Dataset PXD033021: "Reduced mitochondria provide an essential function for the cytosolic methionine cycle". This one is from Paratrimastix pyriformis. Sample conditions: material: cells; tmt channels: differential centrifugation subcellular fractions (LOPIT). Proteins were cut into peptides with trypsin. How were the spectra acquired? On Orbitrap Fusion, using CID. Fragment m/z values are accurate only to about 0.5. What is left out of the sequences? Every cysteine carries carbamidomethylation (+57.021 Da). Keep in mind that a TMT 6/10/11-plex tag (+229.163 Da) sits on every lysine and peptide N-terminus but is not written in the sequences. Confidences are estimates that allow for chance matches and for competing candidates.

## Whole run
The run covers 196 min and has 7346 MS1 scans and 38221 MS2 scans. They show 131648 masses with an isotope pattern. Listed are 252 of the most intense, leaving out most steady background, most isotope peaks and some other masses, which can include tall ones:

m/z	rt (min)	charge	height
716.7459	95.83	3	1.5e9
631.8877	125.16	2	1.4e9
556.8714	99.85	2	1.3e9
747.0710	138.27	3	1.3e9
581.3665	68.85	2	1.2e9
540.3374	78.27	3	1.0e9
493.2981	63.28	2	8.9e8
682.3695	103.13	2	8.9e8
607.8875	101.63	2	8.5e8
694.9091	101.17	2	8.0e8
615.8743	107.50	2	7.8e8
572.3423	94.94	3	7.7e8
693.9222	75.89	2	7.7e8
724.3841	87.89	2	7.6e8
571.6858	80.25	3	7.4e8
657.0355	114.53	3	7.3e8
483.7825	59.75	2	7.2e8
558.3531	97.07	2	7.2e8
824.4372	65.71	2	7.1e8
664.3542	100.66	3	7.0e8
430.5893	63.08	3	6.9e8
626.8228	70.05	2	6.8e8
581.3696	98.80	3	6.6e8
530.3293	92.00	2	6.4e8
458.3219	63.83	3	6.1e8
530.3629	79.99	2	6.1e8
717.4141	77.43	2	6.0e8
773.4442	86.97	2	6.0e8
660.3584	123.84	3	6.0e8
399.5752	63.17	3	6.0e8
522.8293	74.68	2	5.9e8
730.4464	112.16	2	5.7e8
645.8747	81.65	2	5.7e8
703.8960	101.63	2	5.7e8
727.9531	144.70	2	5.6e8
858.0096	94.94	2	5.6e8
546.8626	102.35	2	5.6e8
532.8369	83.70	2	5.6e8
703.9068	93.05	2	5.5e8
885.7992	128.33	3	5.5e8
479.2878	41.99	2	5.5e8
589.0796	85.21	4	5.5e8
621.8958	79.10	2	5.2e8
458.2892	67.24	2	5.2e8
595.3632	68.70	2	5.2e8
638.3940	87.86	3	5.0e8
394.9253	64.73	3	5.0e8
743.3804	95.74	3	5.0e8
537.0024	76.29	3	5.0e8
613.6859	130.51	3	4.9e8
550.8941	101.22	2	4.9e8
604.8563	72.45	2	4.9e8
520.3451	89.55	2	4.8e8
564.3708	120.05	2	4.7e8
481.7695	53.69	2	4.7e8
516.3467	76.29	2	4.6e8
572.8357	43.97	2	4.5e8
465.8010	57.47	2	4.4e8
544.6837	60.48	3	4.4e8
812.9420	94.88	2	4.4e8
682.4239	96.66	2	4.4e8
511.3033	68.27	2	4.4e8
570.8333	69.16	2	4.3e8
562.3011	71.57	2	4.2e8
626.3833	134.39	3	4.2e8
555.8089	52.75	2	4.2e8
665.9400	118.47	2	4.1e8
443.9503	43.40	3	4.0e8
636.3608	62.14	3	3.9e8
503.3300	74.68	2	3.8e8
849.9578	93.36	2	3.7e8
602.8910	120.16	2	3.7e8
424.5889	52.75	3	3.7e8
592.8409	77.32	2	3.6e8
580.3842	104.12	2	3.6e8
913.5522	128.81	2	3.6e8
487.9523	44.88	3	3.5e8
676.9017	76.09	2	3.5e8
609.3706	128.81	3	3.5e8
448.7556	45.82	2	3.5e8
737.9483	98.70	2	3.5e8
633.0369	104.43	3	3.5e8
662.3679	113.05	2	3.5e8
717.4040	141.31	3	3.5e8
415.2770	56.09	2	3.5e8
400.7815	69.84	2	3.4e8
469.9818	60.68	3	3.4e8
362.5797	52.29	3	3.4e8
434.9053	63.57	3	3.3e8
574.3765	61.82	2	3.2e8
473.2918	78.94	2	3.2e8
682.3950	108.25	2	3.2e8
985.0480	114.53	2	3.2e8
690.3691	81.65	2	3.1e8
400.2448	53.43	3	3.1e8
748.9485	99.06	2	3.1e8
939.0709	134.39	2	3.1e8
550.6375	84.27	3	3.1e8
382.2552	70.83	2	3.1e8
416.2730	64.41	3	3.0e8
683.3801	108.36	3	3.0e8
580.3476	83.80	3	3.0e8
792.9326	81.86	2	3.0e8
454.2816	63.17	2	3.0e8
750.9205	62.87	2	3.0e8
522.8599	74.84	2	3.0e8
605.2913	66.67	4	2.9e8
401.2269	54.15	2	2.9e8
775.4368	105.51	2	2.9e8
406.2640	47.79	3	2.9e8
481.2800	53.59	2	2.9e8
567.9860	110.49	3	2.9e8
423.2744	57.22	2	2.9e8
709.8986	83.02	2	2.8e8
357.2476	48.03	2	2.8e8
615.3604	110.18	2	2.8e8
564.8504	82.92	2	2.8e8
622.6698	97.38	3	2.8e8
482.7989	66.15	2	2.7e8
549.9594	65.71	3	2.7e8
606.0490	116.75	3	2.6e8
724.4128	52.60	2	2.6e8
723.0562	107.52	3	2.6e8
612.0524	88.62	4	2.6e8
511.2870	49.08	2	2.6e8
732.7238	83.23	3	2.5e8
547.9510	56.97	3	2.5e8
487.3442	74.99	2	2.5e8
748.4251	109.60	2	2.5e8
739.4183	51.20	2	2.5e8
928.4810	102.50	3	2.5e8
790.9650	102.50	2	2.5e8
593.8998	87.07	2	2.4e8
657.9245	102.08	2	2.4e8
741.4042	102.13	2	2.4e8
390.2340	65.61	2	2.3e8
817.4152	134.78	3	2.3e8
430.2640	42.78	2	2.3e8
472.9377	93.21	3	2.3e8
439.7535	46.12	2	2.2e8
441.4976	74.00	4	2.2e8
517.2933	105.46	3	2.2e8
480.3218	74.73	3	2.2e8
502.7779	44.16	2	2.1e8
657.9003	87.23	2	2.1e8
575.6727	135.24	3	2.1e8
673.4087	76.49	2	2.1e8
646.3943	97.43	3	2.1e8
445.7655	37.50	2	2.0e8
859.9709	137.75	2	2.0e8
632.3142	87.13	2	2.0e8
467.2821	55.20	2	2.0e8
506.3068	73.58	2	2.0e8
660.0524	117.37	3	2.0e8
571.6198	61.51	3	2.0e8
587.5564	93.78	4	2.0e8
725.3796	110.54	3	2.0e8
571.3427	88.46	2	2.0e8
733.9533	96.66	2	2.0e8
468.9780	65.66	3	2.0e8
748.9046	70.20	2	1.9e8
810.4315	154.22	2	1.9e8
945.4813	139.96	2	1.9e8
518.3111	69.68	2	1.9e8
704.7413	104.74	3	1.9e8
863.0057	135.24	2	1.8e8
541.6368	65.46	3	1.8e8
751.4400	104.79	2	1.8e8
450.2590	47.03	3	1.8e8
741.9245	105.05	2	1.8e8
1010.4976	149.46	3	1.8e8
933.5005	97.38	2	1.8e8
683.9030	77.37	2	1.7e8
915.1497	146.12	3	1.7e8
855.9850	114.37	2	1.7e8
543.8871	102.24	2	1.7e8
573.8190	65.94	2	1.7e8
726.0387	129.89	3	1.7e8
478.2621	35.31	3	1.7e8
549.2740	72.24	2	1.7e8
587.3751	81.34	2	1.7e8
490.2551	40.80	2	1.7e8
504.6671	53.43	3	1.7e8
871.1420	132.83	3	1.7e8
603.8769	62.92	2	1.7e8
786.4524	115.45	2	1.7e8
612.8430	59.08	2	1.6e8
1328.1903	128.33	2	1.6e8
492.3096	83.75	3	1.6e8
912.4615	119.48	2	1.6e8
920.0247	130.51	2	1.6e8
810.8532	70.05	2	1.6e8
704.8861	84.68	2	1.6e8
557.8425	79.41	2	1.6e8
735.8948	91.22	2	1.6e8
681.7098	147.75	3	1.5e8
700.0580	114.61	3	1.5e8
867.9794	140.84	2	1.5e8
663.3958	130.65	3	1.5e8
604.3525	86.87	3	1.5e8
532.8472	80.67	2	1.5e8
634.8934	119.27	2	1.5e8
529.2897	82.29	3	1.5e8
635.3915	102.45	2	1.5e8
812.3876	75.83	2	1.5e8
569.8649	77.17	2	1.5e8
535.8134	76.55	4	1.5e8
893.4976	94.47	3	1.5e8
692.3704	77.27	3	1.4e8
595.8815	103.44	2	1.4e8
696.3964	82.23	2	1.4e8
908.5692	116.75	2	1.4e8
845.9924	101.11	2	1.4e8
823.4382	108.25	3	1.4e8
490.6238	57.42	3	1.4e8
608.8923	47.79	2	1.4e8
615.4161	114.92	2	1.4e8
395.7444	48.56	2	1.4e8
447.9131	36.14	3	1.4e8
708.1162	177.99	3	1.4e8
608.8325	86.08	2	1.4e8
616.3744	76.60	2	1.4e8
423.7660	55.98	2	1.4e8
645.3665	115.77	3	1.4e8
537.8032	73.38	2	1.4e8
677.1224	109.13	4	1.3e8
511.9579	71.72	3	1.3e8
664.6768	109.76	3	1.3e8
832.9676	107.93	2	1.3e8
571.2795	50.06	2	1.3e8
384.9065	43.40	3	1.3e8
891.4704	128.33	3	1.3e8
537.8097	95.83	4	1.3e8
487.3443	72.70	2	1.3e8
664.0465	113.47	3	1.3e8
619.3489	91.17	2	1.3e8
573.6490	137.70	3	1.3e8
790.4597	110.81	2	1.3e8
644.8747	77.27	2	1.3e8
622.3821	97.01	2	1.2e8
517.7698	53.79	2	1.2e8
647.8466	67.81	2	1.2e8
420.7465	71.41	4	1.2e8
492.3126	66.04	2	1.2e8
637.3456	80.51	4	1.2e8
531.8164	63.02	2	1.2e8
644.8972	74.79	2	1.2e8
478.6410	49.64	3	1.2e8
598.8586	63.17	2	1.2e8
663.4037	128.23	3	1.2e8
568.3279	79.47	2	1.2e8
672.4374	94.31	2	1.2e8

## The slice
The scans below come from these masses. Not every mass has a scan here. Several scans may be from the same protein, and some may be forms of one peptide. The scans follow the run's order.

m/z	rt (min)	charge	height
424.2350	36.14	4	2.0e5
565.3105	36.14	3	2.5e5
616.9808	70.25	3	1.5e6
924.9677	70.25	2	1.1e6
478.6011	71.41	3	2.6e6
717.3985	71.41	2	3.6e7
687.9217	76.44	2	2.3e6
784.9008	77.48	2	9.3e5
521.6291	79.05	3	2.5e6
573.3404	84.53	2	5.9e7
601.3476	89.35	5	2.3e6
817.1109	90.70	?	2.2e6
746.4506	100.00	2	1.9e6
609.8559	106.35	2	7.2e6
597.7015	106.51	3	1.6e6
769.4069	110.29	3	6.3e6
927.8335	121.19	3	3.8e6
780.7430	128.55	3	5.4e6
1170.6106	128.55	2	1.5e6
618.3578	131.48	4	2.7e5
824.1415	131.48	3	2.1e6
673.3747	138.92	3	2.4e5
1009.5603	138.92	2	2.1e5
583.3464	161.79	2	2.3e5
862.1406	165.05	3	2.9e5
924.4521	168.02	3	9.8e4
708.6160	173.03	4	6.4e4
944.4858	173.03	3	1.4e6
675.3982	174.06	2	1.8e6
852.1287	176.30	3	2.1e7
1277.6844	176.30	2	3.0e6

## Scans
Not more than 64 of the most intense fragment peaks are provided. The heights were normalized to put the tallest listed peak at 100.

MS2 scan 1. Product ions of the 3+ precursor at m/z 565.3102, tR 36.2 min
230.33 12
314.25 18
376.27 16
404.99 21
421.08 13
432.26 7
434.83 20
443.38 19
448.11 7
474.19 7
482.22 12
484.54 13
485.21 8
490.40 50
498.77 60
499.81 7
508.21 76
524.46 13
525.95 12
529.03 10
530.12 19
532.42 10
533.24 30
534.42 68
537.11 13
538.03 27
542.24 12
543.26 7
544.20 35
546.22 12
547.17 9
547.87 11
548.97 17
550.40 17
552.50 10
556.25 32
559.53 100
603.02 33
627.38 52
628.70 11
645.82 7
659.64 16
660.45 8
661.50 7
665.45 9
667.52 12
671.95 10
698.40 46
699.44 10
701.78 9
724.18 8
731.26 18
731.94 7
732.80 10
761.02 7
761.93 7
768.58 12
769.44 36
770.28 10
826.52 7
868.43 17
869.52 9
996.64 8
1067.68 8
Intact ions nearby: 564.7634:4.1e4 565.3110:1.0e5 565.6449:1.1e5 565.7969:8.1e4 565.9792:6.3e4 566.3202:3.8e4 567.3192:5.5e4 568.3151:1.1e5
Ions assigned: 376.27 (y1 +K) | 490.40 (y2 +N) | 627.38 (y3 +H) | 314.25 (y3++) | 698.40 (y4 +A) | 826.52 (y5 +Q) | 482.22 (y6++ +H) | 546.22 (y7++ +Q) | 667.52 (y9++ +LE) | 474.19 (b2 +ML) | 731.26 (b4 +EQ) | 868.43 (b5 +H) | 434.83 (b5++) | 996.64 (b6 +Q) | 498.77 (b6++) | 1067.68 (b7 +A) | 534.42 (b7++) | 603.02 (b8++ +H) | 559.53 (prec-H2O+++) | 699.44 (y4 M+1) | 869.52 (b5 M+1)
Potential peptides:
* MLEQHQAHNK | 0.99
Protein: Flagella associated protein (PAPYR_3879, A0ABQ8ULT4)

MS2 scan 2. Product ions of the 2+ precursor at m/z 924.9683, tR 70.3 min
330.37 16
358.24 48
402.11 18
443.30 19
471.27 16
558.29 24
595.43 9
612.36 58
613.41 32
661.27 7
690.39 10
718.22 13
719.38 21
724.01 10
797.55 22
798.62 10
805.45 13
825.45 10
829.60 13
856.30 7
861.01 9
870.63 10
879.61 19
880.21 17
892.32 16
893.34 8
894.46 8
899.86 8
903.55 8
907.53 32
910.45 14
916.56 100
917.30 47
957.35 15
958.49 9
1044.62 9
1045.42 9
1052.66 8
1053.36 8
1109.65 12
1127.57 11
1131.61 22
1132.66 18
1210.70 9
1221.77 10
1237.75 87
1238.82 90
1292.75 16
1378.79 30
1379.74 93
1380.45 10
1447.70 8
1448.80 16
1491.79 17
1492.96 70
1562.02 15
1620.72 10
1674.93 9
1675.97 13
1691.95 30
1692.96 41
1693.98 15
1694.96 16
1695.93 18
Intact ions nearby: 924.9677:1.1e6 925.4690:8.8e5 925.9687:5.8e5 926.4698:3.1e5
Ions assigned: 402.11 (y3 +LNR) | 612.36 (y5 +PI) | 797.55 (y7 +GQ) | 957.35 (y8 +C) | 1044.62 (y9 +S) | 1131.61 (y10 +S) | 1378.79 (y12 +SC) | 1491.79 (y13 +I) | 358.24 (b1 +Q) | 471.27 (b2 +I) | 558.29 (b3 +S) | 718.22 (b4 +C) | 805.45 (b5 +S) | 892.32 (b6 +S) | 1052.66 (b7 +C) | 1109.65 (b8 +G) | 1237.75 (b9 +Q) | 1447.70 (b11 +PI) | 1674.93 (b13 +LN) | 595.43 (y5-NH3) | 330.37 (a1) | 443.30 (a2) | 690.39 (a4) | 798.62 (y7 M+1) | 893.34 (b6 M+1) | 958.49 (y8 M+1) | 1132.66 (y10 M+1)
Potential peptides:
* QISCSSCGQPILNR | 0.99
Protein: RING finger protein (PAPYR_342, A0ABQ8UX88)

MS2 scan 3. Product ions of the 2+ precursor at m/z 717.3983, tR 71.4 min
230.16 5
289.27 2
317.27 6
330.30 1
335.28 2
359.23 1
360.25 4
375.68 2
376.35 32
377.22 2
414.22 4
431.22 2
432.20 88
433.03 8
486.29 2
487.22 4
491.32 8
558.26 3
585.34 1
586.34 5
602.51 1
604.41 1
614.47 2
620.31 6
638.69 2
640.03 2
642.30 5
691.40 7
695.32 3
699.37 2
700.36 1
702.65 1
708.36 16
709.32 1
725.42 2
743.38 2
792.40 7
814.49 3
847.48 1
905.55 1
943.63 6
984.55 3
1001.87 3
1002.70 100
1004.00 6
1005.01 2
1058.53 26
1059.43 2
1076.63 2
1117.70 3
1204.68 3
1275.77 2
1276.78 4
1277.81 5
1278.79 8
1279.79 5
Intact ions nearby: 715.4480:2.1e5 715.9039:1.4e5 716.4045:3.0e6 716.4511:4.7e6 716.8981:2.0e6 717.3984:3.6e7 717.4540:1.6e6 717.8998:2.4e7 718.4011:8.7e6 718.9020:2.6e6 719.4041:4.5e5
Ions assigned: 376.35 (y1 +K) | 491.32 (y2 +D) | 620.31 (y3 +E) | 691.40 (y4 +A) | 792.40 (y5 +T) | 1002.70 (y7 +PL) | 1117.70 (y8 +D) | 317.27 (b1 +S) | 432.20 (b2 +D) | 642.30 (b4 +PL) | 743.38 (b5 +T) | 814.49 (b6 +A) | 943.63 (b7 +E) | 1058.53 (b8 +D) | 984.55 (y7-H2O) | 414.22 (b2-H2O) | 725.42 (b5-H2O) | 289.27 (a1) | 708.36 (prec-H2O++) | 377.22 (y1 M+1) | 433.03 (b2 M+1) | 1059.43 (b8 M+1)
Potential peptides:
* SDPLTAEDK | 0.99
Protein: Actin binding protein (PAPYR_5280, A0ABQ8UHQ0)

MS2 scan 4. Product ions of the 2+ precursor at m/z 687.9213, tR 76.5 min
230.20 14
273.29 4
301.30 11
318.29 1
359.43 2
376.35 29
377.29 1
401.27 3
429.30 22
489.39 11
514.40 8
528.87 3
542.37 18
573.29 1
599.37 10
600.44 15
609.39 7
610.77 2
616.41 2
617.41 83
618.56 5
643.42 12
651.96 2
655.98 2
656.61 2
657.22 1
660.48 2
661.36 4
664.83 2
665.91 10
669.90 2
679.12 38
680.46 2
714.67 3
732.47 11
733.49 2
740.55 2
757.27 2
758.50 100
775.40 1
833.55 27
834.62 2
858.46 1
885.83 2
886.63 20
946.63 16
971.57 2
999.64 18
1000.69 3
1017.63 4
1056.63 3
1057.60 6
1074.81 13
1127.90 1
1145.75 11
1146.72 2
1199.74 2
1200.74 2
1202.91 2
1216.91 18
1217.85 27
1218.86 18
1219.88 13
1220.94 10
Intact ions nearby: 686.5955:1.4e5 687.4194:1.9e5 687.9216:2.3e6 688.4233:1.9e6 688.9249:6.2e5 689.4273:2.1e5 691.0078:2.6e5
Ions assigned: 376.35 (y1 +K) | 489.39 (y2 +I) | 617.41 (y3 +Q) | 732.47 (y4 +D) | 833.55 (y5 +T) | 946.63 (y6 +L) | 1074.81 (y7 +Q) | 301.30 (b1 +A) | 429.30 (b2 +Q) | 542.37 (b3 +L) | 643.42 (b4 +T) | 758.50 (b5 +D) | 886.63 (b6 +Q) | 999.64 (b7 +I) | 599.37 (y3-H2O) | 600.44 (y3-NH3) | 1056.63 (y7-H2O) | 1057.60 (y7-NH3) | 528.87 (y7-H2O++) | 740.55 (b5-H2O) | 273.29 (a1) | 401.27 (a2) | 514.40 (a3) | 971.57 (a7) | 679.12 (prec-H2O++) | 377.29 (y1 M+1) | 618.56 (y3 M+1) | 733.49 (y4 M+1) | 834.62 (y5 M+1) | 1000.69 (b7 M+1)
Potential peptides:
* AQLTDQIK | 0.99
Protein: Flagella associated protein (PAPYR_3879, A0ABQ8ULT4)

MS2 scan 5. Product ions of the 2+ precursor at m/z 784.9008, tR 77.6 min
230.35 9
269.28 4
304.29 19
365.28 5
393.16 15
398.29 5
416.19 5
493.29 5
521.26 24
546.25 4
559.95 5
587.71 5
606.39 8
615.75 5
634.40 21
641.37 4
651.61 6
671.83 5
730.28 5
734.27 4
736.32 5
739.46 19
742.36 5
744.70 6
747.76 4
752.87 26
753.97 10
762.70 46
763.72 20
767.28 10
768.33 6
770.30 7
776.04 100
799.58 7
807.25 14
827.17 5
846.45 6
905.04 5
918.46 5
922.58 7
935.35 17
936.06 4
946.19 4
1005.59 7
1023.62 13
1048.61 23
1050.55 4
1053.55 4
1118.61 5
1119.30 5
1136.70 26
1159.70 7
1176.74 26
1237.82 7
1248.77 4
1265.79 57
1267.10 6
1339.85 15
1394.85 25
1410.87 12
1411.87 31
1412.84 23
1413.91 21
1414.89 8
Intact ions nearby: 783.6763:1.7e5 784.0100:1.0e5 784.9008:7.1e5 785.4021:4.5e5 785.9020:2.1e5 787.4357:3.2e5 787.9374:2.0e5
Ions assigned: 304.29 (y2 +ER) | 546.25 (y4 +IE) | 807.25 (y6 +CT) | 935.35 (y7 +Q) | 1048.61 (y8 +L) | 1176.74 (y9 +Q) | 393.16 (b1 +Y) | 521.26 (b2 +Q) | 634.40 (b3 +L) | 762.70 (b4 +Q) | 922.58 (b5 +C) | 1023.62 (b6 +T) | 1136.70 (b7 +I) | 1265.79 (b8 +E) | 1394.85 (b9 +E) | 416.19 (y3-NH3) | 918.46 (y7-NH3) | 1159.70 (y9-NH3) | 744.70 (b4-H2O) | 1005.59 (b6-H2O) | 1118.61 (b7-H2O) | 1248.77 (b8-NH3) | 365.28 (a1) | 493.29 (a2) | 606.39 (a3) | 1237.82 (a8) | 776.04 (prec-H2O++) | 763.72 (b4 M+1)
Potential peptides:
* YQLQCTIEER | 0.99
Protein: Flagella associated protein (PAPYR_3879, A0ABQ8ULT4)

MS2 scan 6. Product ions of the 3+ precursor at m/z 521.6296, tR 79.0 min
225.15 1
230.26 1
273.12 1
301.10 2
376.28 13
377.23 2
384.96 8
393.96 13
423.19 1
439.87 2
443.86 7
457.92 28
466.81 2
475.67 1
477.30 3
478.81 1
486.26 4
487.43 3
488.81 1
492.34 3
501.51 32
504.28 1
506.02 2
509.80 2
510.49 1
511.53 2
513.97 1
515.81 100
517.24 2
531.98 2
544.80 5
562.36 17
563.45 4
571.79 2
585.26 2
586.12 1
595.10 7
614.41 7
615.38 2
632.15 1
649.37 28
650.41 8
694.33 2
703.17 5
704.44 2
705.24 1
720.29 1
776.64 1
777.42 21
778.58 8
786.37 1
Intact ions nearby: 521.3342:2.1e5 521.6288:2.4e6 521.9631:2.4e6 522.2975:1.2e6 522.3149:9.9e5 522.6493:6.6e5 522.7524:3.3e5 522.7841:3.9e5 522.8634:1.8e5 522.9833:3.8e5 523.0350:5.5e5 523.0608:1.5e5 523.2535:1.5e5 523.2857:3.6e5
Ions assigned: 376.28 (y1 +K) | 562.36 (y2 +W) | 649.37 (y3 +S) | 393.96 (y4++ +H) | 531.98 (y6++ +LY) | 614.41 (b4) | 777.42 (b5 +Y) | 457.92 (b6++ +H) | 501.51 (b7++ +S) | 492.34 (b7-H2O++) | 585.26 (b8-H2O++) | 515.81 (prec-H2O+++) | 377.23 (y1 M+1) | 563.45 (y2 M+1) | 615.38 (b4 M+1) | 650.41 (y3 M+1) | 778.58 (b5 M+1)
Potential peptides:
* AAELYHSWK | 0.99
Protein: DUF218 domain (PAPYR_1588, A0ABQ8URY1)

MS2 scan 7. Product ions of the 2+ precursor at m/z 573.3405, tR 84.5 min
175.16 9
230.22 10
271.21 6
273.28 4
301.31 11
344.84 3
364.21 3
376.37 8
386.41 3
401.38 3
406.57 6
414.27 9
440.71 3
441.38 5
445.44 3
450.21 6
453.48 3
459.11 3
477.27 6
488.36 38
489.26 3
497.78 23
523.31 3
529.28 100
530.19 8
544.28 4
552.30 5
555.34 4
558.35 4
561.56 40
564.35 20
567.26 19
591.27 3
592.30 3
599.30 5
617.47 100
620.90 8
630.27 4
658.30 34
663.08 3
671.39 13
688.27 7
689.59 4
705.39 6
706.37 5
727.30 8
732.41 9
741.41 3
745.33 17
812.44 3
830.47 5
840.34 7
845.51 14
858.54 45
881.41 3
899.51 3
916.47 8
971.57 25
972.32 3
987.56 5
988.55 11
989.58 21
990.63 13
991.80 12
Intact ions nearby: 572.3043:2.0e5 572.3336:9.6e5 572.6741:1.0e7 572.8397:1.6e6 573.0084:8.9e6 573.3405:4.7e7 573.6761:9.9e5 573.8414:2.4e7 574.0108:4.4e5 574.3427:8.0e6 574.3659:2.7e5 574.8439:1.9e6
Ions assigned: 175.16 (y1 +R) | 401.38 (y3 +LI) | 488.36 (y4 +S) | 617.47 (y5 +E) | 732.41 (y6 +D) | 845.51 (y7 +I) | 301.31 (b1 +A) | 414.27 (b2 +I) | 529.28 (b3 +D) | 658.30 (b4 +E) | 745.33 (b5 +S) | 858.54 (b6 +L) | 971.57 (b7 +I) | 271.21 (y2-NH3) | 599.30 (y5-H2O) | 273.28 (a1) | 386.41 (a2) | 830.47 (a6) | 564.35 (prec-H2O++) | 489.26 (y4 M+1) | 530.19 (b3 M+1)
Potential peptides:
* AIDESLIR | 0.99
Protein: Actin binding protein (PAPYR_5280, A0ABQ8UHQ0)

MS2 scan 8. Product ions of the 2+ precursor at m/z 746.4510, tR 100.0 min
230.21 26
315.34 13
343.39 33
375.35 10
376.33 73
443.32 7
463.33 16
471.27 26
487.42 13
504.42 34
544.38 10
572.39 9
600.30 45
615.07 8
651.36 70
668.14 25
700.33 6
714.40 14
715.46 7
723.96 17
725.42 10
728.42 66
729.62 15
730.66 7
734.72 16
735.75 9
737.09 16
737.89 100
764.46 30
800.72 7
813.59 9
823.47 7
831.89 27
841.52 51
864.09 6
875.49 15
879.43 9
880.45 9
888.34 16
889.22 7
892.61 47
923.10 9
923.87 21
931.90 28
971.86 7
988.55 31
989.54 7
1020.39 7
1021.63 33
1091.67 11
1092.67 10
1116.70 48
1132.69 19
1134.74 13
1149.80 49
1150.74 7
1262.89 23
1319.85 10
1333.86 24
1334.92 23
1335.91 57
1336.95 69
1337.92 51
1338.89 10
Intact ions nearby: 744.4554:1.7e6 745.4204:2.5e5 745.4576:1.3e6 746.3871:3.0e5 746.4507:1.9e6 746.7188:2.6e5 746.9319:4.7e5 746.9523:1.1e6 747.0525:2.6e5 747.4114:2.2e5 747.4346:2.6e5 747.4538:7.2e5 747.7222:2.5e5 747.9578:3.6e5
Ions assigned: 376.33 (y1 +K) | 504.42 (y2 +Q) | 651.36 (y3 +F) | 764.46 (y4 +L) | 892.61 (y5 +Q) | 1021.63 (y6 +E) | 1149.80 (y7 +Q) | 343.39 (b1 +L) | 471.27 (b2 +Q) | 600.30 (b3 +E) | 728.42 (b4 +Q) | 841.52 (b5 +L) | 988.55 (b6 +F) | 1116.70 (b7 +Q) | 487.42 (y2-NH3) | 875.49 (y5-NH3) | 1132.69 (y7-NH3) | 823.47 (b5-H2O) | 315.34 (a1) | 443.32 (a2) | 572.39 (a3) | 700.33 (a4) | 737.89 (prec-H2O++) | 989.54 (b6 M+1) | 1150.74 (y7 M+1)
Potential peptides:
* LQEQLFQK | 0.99
Protein: CCR4-NOT transcription complex subunit 10 (PAPYR_8443, A0ABQ8UF71)

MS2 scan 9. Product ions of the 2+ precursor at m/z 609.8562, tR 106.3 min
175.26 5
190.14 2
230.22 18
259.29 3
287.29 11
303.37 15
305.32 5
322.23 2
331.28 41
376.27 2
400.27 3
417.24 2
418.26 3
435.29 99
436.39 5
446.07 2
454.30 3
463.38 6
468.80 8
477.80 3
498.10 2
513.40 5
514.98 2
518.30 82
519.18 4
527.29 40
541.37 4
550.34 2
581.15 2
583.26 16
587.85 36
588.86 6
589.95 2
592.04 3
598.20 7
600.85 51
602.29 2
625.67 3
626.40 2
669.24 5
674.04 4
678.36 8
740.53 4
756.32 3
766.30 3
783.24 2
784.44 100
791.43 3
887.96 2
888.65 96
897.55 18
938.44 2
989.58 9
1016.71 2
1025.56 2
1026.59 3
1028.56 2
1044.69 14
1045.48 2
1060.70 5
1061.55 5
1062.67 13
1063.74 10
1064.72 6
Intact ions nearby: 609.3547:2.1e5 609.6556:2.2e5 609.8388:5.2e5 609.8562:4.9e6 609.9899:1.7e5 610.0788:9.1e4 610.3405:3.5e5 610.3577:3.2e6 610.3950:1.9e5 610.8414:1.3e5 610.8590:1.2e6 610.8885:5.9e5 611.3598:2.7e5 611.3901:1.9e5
Ions assigned: 175.26 (y1 +R) | 322.23 (y2 +F) | 435.29 (y3 +L) | 550.34 (y4 +D) | 678.36 (y6 +GA) | 791.43 (y7 +L) | 888.65 (y8 +P) | 331.28 (b1 +T) | 541.37 (b3 +PL) | 598.20 (b4 +G) | 669.24 (b5 +A) | 784.44 (b6 +D) | 897.55 (b7 +L) | 1044.69 (b8 +F) | 305.32 (y2-NH3) | 418.26 (y3-NH3) | 1026.59 (b8-H2O) | 303.37 (a1) | 400.27 (a2) | 513.40 (a3) | 1016.71 (a8) | 600.85 (prec-H2O++) | 436.39 (y3 M+1)
Potential peptides:
* TPLGADLFR | 0.99
Protein: Phosphotransferase (A0SNW7)

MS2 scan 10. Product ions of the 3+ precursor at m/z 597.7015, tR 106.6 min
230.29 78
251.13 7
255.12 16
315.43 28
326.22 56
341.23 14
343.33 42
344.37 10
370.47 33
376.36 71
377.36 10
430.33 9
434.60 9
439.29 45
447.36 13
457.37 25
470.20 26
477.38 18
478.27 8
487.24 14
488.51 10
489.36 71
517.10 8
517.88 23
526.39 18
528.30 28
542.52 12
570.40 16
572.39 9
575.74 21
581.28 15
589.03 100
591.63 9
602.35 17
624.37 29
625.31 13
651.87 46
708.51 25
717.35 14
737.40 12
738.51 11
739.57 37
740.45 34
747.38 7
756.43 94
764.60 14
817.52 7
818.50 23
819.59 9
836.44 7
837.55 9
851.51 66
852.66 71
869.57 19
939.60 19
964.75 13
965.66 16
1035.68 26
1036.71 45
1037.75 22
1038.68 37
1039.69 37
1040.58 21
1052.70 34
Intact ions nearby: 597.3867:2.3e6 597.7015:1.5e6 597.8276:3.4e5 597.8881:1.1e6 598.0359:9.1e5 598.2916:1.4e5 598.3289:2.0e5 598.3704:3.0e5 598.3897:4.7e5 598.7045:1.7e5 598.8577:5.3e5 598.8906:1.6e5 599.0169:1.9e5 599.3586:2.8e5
Ions assigned: 376.36 (y1 +K) | 489.36 (y2 +L) | 739.57 (y4 +HL) | 370.47 (y4++) | 852.66 (y5 +L) | 526.39 (y7++ +QA) | 528.30 (b3 +QGL) | 939.60 (b7) | 1052.70 (b8 +L) | 651.87 (b10++ +HL) | 708.51 (b11++ or y11-H2O++) | 377.36 (y1 M+1)
Potential peptides:
* QGLPDQALHLLK | 0.99
Protein: CCR4-NOT transcription complex subunit 10 (PAPYR_8443, A0ABQ8UF71)

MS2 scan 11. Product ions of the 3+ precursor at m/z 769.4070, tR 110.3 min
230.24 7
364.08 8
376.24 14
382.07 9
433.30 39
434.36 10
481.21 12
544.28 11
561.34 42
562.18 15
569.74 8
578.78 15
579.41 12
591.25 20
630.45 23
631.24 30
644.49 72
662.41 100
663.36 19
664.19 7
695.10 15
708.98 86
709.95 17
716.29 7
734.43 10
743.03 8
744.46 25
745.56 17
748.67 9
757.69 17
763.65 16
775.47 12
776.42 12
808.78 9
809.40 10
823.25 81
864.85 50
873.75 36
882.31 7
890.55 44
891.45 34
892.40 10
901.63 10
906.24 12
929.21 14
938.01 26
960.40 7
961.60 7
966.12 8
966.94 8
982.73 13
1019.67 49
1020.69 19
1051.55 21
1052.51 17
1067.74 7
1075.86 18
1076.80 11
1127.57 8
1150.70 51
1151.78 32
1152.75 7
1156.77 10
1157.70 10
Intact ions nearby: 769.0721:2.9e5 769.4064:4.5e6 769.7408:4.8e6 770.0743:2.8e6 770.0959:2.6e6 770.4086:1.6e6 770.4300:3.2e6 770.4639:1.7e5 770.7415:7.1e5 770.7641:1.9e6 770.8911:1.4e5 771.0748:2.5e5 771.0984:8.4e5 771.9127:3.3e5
Ions assigned: 376.24 (y1 +K) | 433.30 (y2 +G) | 561.34 (y3 +Q) | 662.41 (y4 +T) | 775.47 (y5 +I) | 890.55 (y6 +D) | 1019.67 (y7 +E) | 1156.77 (y8 +H) | 578.78 (y8++) | 982.73 (y15++) | 631.24 (b4) | 744.46 (b5 +I) | 1051.55 (b7 +FC) | 1150.70 (b8 +V) | 644.49 (b9++ +H) | 708.98 (b10++ +E) | 823.25 (b12++ +DI) | 966.12 (b15++ +TQG) | 569.74 (y8-H2O++) | 873.75 (b13++ or y13++) | 763.65 (prec-H2O+++) | 434.36 (y2 M+1) | 562.18 (y3 M+1) | 663.36 (y4 M+1) | 1020.69 (y7 M+1) | 1052.51 (b7 M+1) | 1151.78 (b8 M+1)
Potential peptides:
* IGCAIFCVHEDITQGK | 0.99
Protein: Actin binding protein (PAPYR_5280, A0ABQ8UHQ0)

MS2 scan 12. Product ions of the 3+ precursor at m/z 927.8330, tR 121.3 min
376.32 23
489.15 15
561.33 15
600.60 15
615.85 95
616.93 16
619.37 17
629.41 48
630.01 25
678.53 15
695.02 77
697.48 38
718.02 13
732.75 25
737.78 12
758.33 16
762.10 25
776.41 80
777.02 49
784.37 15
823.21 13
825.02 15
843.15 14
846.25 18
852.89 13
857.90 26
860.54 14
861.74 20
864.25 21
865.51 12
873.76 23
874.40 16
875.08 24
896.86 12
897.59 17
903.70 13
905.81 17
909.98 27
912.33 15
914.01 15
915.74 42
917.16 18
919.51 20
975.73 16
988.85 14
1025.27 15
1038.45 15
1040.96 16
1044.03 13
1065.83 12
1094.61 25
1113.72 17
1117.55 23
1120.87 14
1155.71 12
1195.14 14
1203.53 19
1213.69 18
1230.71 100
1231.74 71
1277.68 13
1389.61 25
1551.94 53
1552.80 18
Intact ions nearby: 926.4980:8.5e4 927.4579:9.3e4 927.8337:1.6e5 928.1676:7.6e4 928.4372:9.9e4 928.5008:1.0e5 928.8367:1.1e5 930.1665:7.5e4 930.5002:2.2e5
Ions assigned: 376.32 (y1 +K) | 489.15 (y2 +L) | 1230.71 (y9) | 615.85 (y9++) | 697.48 (y10++ +Y) | 897.59 (y14++) | 1155.71 (y18++) | 619.37 (b3 +NQF) | 860.54 (b5 +IQ) | 1117.55 (b7 +QE) | 695.02 (b10++ +TGL) | 1551.94 (b11 +Y) | 776.41 (b11++) | 825.02 (b12++ +P) | 912.33 (b14++ +SS) | 1203.53 (b19++) | 1213.69 (y9-NH3) | 1231.74 (y9 M+1) | 1552.80 (b11 M+1)
Potential peptides:
* NQFIQQETGLYPSSQNDLLK | 0.99
Protein: DUF218 domain (PAPYR_1588, A0ABQ8URY1)

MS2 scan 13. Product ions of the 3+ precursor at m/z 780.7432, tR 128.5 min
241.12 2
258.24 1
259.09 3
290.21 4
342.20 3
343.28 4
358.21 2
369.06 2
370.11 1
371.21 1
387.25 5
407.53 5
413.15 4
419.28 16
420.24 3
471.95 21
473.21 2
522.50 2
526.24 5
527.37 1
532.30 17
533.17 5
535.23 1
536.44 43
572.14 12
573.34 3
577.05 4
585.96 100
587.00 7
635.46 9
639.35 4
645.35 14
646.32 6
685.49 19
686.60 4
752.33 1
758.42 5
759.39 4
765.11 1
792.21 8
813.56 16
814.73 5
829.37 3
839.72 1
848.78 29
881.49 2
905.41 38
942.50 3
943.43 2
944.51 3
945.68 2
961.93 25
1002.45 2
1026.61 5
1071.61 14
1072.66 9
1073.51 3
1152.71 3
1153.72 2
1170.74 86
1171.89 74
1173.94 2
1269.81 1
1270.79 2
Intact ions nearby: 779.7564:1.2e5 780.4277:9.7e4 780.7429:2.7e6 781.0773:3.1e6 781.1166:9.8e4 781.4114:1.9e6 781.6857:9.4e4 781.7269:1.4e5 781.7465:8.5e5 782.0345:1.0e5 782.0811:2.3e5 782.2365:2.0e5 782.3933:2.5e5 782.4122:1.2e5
Ions assigned: 290.21 (y2 +DR) | 419.28 (y3 +E) | 532.30 (y4 +L) | 645.35 (y5 +L) | 758.42 (y6 +I) | 944.51 (y8 +DA) | 585.96 (y10++ +PE) | 1269.81 (y11 +V) | 635.46 (y11++) | 685.49 (b4) | 813.56 (b5 +Q) | 942.50 (b6 +E) | 471.95 (b6++) | 1071.61 (b7 +E) | 536.44 (b7++) | 792.21 (b12++) | 848.78 (b13++ +I) | 905.41 (b14++ +L) | 961.93 (b15++ +L) | 1170.74 (y10 or b8) | 420.24 (y3 M+1) | 533.17 (y4 M+1) | 646.32 (y5 M+1) | 686.60 (b4 M+1) | 814.73 (b5 M+1) | 943.43 (b6 M+1) | 945.68 (y8 M+1) | 1072.66 (b7 M+1)
Potential peptides:
* DQVLQEEVPEDAILLEDR | 0.99
Protein: DUF218 domain (PAPYR_1588, A0ABQ8URY1)

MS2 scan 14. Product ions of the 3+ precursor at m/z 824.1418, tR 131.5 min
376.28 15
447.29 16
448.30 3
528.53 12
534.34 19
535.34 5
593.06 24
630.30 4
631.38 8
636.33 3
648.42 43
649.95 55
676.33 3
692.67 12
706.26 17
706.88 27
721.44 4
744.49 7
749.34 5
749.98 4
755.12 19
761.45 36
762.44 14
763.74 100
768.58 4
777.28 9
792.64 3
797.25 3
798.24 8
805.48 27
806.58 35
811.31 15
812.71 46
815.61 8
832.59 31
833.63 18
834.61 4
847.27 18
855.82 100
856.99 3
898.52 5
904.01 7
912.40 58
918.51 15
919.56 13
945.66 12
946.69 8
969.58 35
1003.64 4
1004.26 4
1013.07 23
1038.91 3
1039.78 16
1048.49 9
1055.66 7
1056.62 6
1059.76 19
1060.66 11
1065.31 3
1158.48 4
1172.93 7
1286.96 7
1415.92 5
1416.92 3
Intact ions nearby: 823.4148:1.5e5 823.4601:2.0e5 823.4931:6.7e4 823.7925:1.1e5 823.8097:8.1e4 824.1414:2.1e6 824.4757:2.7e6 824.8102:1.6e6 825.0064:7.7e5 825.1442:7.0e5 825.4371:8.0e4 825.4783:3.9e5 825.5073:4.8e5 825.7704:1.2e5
Ions assigned: 376.28 (y1 +K) | 447.29 (y2 +A) | 534.34 (y3 +S) | 648.42 (y4 +N) | 761.45 (y5 +L) | 832.59 (y6 +A) | 945.66 (y7 +L) | 1059.76 (y8 +N) | 1415.92 (y11 +ENL) | 777.28 (y12++ +H) | 676.33 (b4) | 805.48 (b5 +E) | 918.51 (b6 +I) | 528.53 (b7++ +H) | 593.06 (b8++ +E) | 649.95 (b9++ +N) | 706.88 (b10++ +L) | 763.74 (b11++ +N) | 855.82 (b13++ +LA) | 912.40 (b14++ +L) | 1048.49 (b17++ +NSA) | 630.30 (y4-H2O) | 631.38 (y4-NH3) | 744.49 (y5-NH3) | 1003.64 (b16-H2O++) | 448.30 (y2 M+1) | 535.34 (y3 M+1) | 762.44 (y5 M+1) | 946.69 (y7 M+1) | 1060.66 (y8 M+1) | 1416.92 (y11 M+1)
Potential peptides:
* LSVFEIHENLNLALNSAK | 0.99
Protein: Actin binding protein (PAPYR_5280, A0ABQ8UHQ0)

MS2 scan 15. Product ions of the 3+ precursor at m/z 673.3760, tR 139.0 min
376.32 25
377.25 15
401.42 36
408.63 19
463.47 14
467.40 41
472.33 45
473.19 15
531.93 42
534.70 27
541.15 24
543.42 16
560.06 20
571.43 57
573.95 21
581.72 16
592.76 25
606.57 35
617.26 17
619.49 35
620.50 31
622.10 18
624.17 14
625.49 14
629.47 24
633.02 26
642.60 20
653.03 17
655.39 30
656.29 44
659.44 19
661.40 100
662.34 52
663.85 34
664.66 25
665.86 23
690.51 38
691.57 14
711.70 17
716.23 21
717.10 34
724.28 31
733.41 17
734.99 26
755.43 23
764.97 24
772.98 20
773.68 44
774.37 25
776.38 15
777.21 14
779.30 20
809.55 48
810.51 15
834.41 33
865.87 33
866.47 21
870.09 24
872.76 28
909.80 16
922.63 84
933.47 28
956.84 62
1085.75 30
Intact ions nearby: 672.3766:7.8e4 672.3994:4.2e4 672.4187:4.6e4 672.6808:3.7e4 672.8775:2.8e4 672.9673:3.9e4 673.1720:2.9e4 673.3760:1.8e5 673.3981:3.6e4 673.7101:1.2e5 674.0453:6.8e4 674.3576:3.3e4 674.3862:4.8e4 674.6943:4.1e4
Ions assigned: 401.42 (y3 +LLR) | 472.33 (y4 +A) | 571.43 (y5 +V) | 956.84 (y9) | 1085.75 (y10 +E) | 543.42 (y10++) | 619.49 (b3 +EFI) | 690.51 (b4 +A) | 834.41 (b6 +SG) | 933.47 (b7 +V) | 531.93 (b8++ +E) | 724.28 (b12++) | 774.37 (b13++ +V) | 809.55 (b14++ +A) | 865.87 (b15++ +L) | 922.63 (b16++ +L) | 473.19 (y4 M+1) | 691.57 (b4 M+1)
Potential peptides:
* EFIASGVEGNDVVALLR | 0.99
Protein: Phosphotransferase (A0SNW7)

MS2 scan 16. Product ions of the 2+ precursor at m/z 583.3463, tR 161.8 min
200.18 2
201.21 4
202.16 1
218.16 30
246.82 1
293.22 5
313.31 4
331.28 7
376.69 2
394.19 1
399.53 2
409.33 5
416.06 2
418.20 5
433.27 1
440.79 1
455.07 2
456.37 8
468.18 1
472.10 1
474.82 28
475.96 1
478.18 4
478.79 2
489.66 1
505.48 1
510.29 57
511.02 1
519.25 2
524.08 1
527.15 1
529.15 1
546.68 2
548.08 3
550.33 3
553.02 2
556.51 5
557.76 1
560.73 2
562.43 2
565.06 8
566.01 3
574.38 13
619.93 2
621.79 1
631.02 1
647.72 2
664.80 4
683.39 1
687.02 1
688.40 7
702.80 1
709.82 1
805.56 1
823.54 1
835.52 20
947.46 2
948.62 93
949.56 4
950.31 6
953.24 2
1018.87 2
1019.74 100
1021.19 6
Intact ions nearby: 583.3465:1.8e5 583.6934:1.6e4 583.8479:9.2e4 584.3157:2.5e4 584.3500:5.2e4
Ions assigned: 218.16 (y2 +AQ) | 331.28 (y3 +I) | 478.18 (y4 +F) | 456.37 (b2 +LI) | 688.40 (b4 +MT) | 835.52 (b5 +F) | 948.62 (b6 +I) | 1019.74 (b7 +A) | 200.18 (y2-H2O) | 201.21 (y2-NH3) | 313.31 (y3-H2O) | 574.38 (prec-H2O++) | 949.56 (b6 M+1)
Potential peptides:
* LIMTFIAQ | 0.99
Protein: Actin binding protein (PAPYR_5280, A0ABQ8UHQ0)

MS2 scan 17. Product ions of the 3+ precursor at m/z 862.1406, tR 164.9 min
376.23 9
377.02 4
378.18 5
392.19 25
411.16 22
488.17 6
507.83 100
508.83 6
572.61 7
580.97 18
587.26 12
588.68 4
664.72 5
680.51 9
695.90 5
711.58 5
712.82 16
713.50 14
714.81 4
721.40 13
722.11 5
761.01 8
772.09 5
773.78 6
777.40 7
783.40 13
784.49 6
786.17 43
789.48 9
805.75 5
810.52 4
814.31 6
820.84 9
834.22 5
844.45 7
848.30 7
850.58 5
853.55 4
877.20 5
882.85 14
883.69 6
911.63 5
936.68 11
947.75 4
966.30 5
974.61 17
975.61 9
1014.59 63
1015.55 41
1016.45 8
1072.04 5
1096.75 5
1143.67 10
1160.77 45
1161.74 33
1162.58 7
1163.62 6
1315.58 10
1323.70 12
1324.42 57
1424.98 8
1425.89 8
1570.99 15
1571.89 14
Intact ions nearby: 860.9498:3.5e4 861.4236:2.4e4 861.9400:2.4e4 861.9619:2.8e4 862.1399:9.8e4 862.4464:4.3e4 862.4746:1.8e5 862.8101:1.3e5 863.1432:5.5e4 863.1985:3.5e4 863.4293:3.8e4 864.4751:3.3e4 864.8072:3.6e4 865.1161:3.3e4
Ions assigned: 376.23 (y1 +K) | 1014.59 (y7) | 507.83 (y7++) | 1143.67 (y8 +E) | 572.61 (y8++) | 1424.98 (y11 +PAL) | 789.48 (b5) | 974.61 (b7 +NA) | 1160.77 (b8 +W) | 580.97 (b8++) | 721.40 (b11++ +PAL) | 1570.99 (b12 +E) | 786.17 (b12++) | 882.85 (b14++ +PP) | 947.75 (b15++ +E) | 712.82 (y11++ or b11-H2O++) | 975.61 (b7 M+1) | 1015.55 (y7 M+1) | 1161.74 (b8 M+1) | 1425.89 (y11 M+1) | 1571.89 (b12 M+1)
Potential peptides:
* VAELFNAWPALEPPEDLSK | 0.90
Protein: Actin binding protein (PAPYR_5280, A0ABQ8UHQ0)

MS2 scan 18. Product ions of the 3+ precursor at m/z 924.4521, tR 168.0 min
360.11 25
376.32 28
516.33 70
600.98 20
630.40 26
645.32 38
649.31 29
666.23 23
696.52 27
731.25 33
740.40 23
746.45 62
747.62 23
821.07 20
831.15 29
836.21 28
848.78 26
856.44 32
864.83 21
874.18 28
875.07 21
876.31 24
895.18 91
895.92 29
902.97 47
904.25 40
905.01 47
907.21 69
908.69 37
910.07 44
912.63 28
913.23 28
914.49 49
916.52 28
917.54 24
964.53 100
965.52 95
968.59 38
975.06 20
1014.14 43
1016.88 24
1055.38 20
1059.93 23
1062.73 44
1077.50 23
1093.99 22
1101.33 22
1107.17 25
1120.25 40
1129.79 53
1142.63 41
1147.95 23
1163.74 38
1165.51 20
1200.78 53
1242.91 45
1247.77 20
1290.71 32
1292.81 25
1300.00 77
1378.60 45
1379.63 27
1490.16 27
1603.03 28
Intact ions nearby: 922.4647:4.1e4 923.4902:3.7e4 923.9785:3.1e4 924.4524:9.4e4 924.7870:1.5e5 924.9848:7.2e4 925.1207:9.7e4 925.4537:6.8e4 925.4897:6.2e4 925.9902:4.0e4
Ions assigned: -
Potential peptides: unidentified

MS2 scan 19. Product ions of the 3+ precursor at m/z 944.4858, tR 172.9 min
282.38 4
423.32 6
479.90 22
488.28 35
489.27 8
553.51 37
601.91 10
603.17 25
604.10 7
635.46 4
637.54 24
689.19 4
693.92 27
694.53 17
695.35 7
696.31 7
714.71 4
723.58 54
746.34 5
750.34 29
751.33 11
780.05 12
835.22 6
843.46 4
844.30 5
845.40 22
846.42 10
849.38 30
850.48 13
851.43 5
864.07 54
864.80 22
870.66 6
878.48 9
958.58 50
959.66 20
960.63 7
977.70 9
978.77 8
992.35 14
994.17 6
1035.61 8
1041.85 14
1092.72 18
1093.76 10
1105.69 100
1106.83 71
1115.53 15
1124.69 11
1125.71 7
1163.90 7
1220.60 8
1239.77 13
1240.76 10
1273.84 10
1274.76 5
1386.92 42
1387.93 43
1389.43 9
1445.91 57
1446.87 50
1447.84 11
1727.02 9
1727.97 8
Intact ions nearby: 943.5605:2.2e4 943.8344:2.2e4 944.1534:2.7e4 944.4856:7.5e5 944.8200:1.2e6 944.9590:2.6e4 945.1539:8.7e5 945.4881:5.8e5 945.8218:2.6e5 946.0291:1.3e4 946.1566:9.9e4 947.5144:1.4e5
Ions assigned: 488.28 (y4) | 603.17 (y5 +D) | 750.34 (y6 +F) | 849.38 (y7 +V) | 1035.61 (y8 +W) | 1092.72 (y9 +G) | 1220.60 (y11 +GA) | 1445.91 (y13 +PQ) | 723.58 (y13++) | 780.05 (y14++ +L) | 1727.02 (y16 +PA) | 864.07 (y16++) | 994.17 (y18++ +LF) | 689.19 (b4) | 746.34 (b5 +G) | 845.40 (b6 +V) | 423.32 (b6++) | 958.58 (b7 +L) | 479.90 (b7++) | 1105.69 (b8 +F) | 553.51 (b8++) | 1273.84 (b10 +PA) | 637.54 (b10++) | 1386.92 (b11 +L) | 693.92 (b11++) | 835.22 (b14++ +PQG) | 870.66 (b15++ +A) | 992.35 (b17++ +GW) | 1041.85 (b18++ +V) | 1115.53 (b19++ +F) | 601.91 (b9++ or y11-H2O++) | 489.27 (y4 M+1) | 604.10 (y5 M+1) | 751.33 (y6 M+1) | 846.42 (b6 M+1) | 850.48 (y7 M+1) | 959.66 (b7 M+1) | 1093.76 (y9 M+1) | 1106.83 (b8 M+1) | 1274.76 (b10 M+1) | 1387.93 (b11 M+1) | 1446.87 (y13 M+1) | 1727.97 (y16 M+1)
Potential peptides:
* CIADGVLFPALPQGAGWVFDPESR | 0.99
Protein: Phosphotransferase (A0SNW7)

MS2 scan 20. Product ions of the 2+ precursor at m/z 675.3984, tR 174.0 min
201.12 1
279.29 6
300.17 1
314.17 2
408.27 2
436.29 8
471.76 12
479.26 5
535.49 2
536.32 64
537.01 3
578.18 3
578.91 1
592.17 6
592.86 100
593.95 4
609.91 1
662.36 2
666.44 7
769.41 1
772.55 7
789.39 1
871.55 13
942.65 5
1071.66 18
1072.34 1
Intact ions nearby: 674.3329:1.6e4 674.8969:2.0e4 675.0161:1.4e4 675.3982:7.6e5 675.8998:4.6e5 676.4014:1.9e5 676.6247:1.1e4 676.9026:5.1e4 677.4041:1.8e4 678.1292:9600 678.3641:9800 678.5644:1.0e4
Ions assigned: 279.29 (y2 +LF) | 408.27 (y3 +E) | 479.26 (y4 +A) | 772.55 (b5) | 871.55 (b6 +V) | 942.65 (b7 +A) | 1071.66 (b8 +E) | 666.44 (prec-H2O++)
Potential peptides:
* LNTTLVAELF | 0.90
Protein: Actin binding protein (PAPYR_5280, A0ABQ8UHQ0)

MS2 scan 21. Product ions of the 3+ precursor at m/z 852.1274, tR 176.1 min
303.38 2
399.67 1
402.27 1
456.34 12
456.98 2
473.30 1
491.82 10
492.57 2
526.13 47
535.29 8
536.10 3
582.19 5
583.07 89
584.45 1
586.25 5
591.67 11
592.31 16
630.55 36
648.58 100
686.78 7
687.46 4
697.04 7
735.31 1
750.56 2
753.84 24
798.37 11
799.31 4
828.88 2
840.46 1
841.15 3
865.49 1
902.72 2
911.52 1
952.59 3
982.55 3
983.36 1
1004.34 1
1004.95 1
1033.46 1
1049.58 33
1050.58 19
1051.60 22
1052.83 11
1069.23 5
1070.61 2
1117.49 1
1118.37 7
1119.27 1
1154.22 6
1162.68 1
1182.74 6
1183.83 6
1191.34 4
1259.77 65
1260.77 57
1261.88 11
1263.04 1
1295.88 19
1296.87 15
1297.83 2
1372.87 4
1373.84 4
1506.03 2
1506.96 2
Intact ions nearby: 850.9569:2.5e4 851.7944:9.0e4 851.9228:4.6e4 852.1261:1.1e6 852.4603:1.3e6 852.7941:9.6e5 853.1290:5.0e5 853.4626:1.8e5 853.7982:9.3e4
Ions assigned: 952.59 (y8) | 1049.58 (y9 +P) | 582.19 (y10++ +I) | 1259.77 (y11 +P) | 630.55 (y11++) | 1372.87 (y12 +L) | 686.78 (y12++) | 586.25 (b4) | 798.37 (b6 +PD) | 456.34 (b7++ +L) | 982.55 (b8 +A) | 491.82 (b8++) | 1182.74 (b10 +SL) | 592.31 (b10++) | 1295.88 (b11 +L) | 648.58 (b11++) | 697.04 (b12++ +P) | 1506.03 (b13 +I) | 753.84 (b13++) | 1051.60 (b9-H2O or b19-H2O++) | 799.31 (b6 M+1) | 983.36 (b8 M+1) | 1050.58 (y9 M+1) | 1260.77 (y11 M+1) | 1296.87 (b11 M+1) | 1373.84 (y12 M+1) | 1506.96 (b13 M+1)
Potential peptides:
* LAGDPDLASLLPIPSDGEELFR | 0.99
Protein: Actin binding protein (PAPYR_5280, A0ABQ8UHQ0)

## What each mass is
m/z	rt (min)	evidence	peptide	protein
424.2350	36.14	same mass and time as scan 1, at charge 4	MLEQHQAHNK	Flagella associated protein (A0ABQ8ULT4)
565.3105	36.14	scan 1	MLEQHQAHNK	Flagella associated protein (A0ABQ8ULT4)
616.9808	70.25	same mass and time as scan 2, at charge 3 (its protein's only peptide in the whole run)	QISCSSCGQPILNR	RING finger protein (A0ABQ8UX88) (rests on one peptide)
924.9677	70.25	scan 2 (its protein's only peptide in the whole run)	QISCSSCGQPILNR	RING finger protein (A0ABQ8UX88) (rests on one peptide)
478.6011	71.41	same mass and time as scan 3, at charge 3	SDPLTAEDK	Actin binding protein (A0ABQ8UHQ0)
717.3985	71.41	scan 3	SDPLTAEDK	Actin binding protein (A0ABQ8UHQ0)
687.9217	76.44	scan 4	AQLTDQIK	Flagella associated protein (A0ABQ8ULT4)
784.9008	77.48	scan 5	YQLQCTIEER	Flagella associated protein (A0ABQ8ULT4)
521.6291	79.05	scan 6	AAELYHSWK	DUF218 domain (A0ABQ8URY1)
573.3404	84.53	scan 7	AIDESLIR	Actin binding protein (A0ABQ8UHQ0)
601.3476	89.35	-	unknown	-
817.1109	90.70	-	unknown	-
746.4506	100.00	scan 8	LQEQLFQK	CCR4-NOT transcription complex subunit 10 (A0ABQ8UF71)
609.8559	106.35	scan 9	TPLGADLFR	Phosphotransferase (A0SNW7)
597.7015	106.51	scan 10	QGLPDQALHLLK	CCR4-NOT transcription complex subunit 10 (A0ABQ8UF71)
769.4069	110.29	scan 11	IGCAIFCVHEDITQGK	Actin binding protein (A0ABQ8UHQ0)
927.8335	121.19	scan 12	NQFIQQETGLYPSSQNDLLK	DUF218 domain (A0ABQ8URY1)
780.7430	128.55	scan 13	DQVLQEEVPEDAILLEDR	DUF218 domain (A0ABQ8URY1)
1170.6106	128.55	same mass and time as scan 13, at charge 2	DQVLQEEVPEDAILLEDR	DUF218 domain (A0ABQ8URY1)
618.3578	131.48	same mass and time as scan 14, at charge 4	LSVFEIHENLNLALNSAK	Actin binding protein (A0ABQ8UHQ0)
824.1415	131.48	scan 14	LSVFEIHENLNLALNSAK	Actin binding protein (A0ABQ8UHQ0)
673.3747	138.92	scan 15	EFIASGVEGNDVVALLR	Phosphotransferase (A0SNW7)
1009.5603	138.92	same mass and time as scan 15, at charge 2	EFIASGVEGNDVVALLR	Phosphotransferase (A0SNW7)
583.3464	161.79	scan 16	LIMTFIAQ	Actin binding protein (A0ABQ8UHQ0)
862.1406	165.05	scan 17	VAELFNAWPALEPPEDLSK	Actin binding protein (A0ABQ8UHQ0)
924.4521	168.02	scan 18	unknown	-
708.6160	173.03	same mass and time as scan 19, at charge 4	CIADGVLFPALPQGAGWVFDPESR	Phosphotransferase (A0SNW7)
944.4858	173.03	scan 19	CIADGVLFPALPQGAGWVFDPESR	Phosphotransferase (A0SNW7)
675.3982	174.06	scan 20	LNTTLVAELF	Actin binding protein (A0ABQ8UHQ0)
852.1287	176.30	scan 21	LAGDPDLASLLPIPSDGEELFR	Actin binding protein (A0ABQ8UHQ0)
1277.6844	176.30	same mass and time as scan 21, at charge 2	LAGDPDLASLLPIPSDGEELFR	Actin binding protein (A0ABQ8UHQ0)

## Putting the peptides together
- Scans 1, 4 and 5: 3 peptides of Flagella associated protein (PAPYR_3879, A0ABQ8ULT4). These scans cover residues 278-287, 554-561 and 624-633 of its 973 residues.
- Scans 3, 7, 11, 14, 16, 17, 20 and 21: 8 peptides of Actin binding protein (PAPYR_5280, A0ABQ8UHQ0). These scans cover residues 40-61, 92-109, 263-286, 468-475, 477-485, 499-514 and 517-524 of its 532 residues.
- Scans 6, 12 and 13: 3 peptides of DUF218 domain (PAPYR_1588, A0ABQ8URY1). These scans cover residues 86-94, 124-141 and 207-226 of its 578 residues.
- Scans 8 and 10: 2 peptides of CCR4-NOT transcription complex subunit 10 (PAPYR_8443, A0ABQ8UF71). These scans cover residues 12-19 and 901-912 of its 923 residues.
- Scans 9, 15 and 19: 3 peptides of Phosphotransferase (A0SNW7). These scans cover residues 94-102, 152-168 and 290-313 of its 456 residues.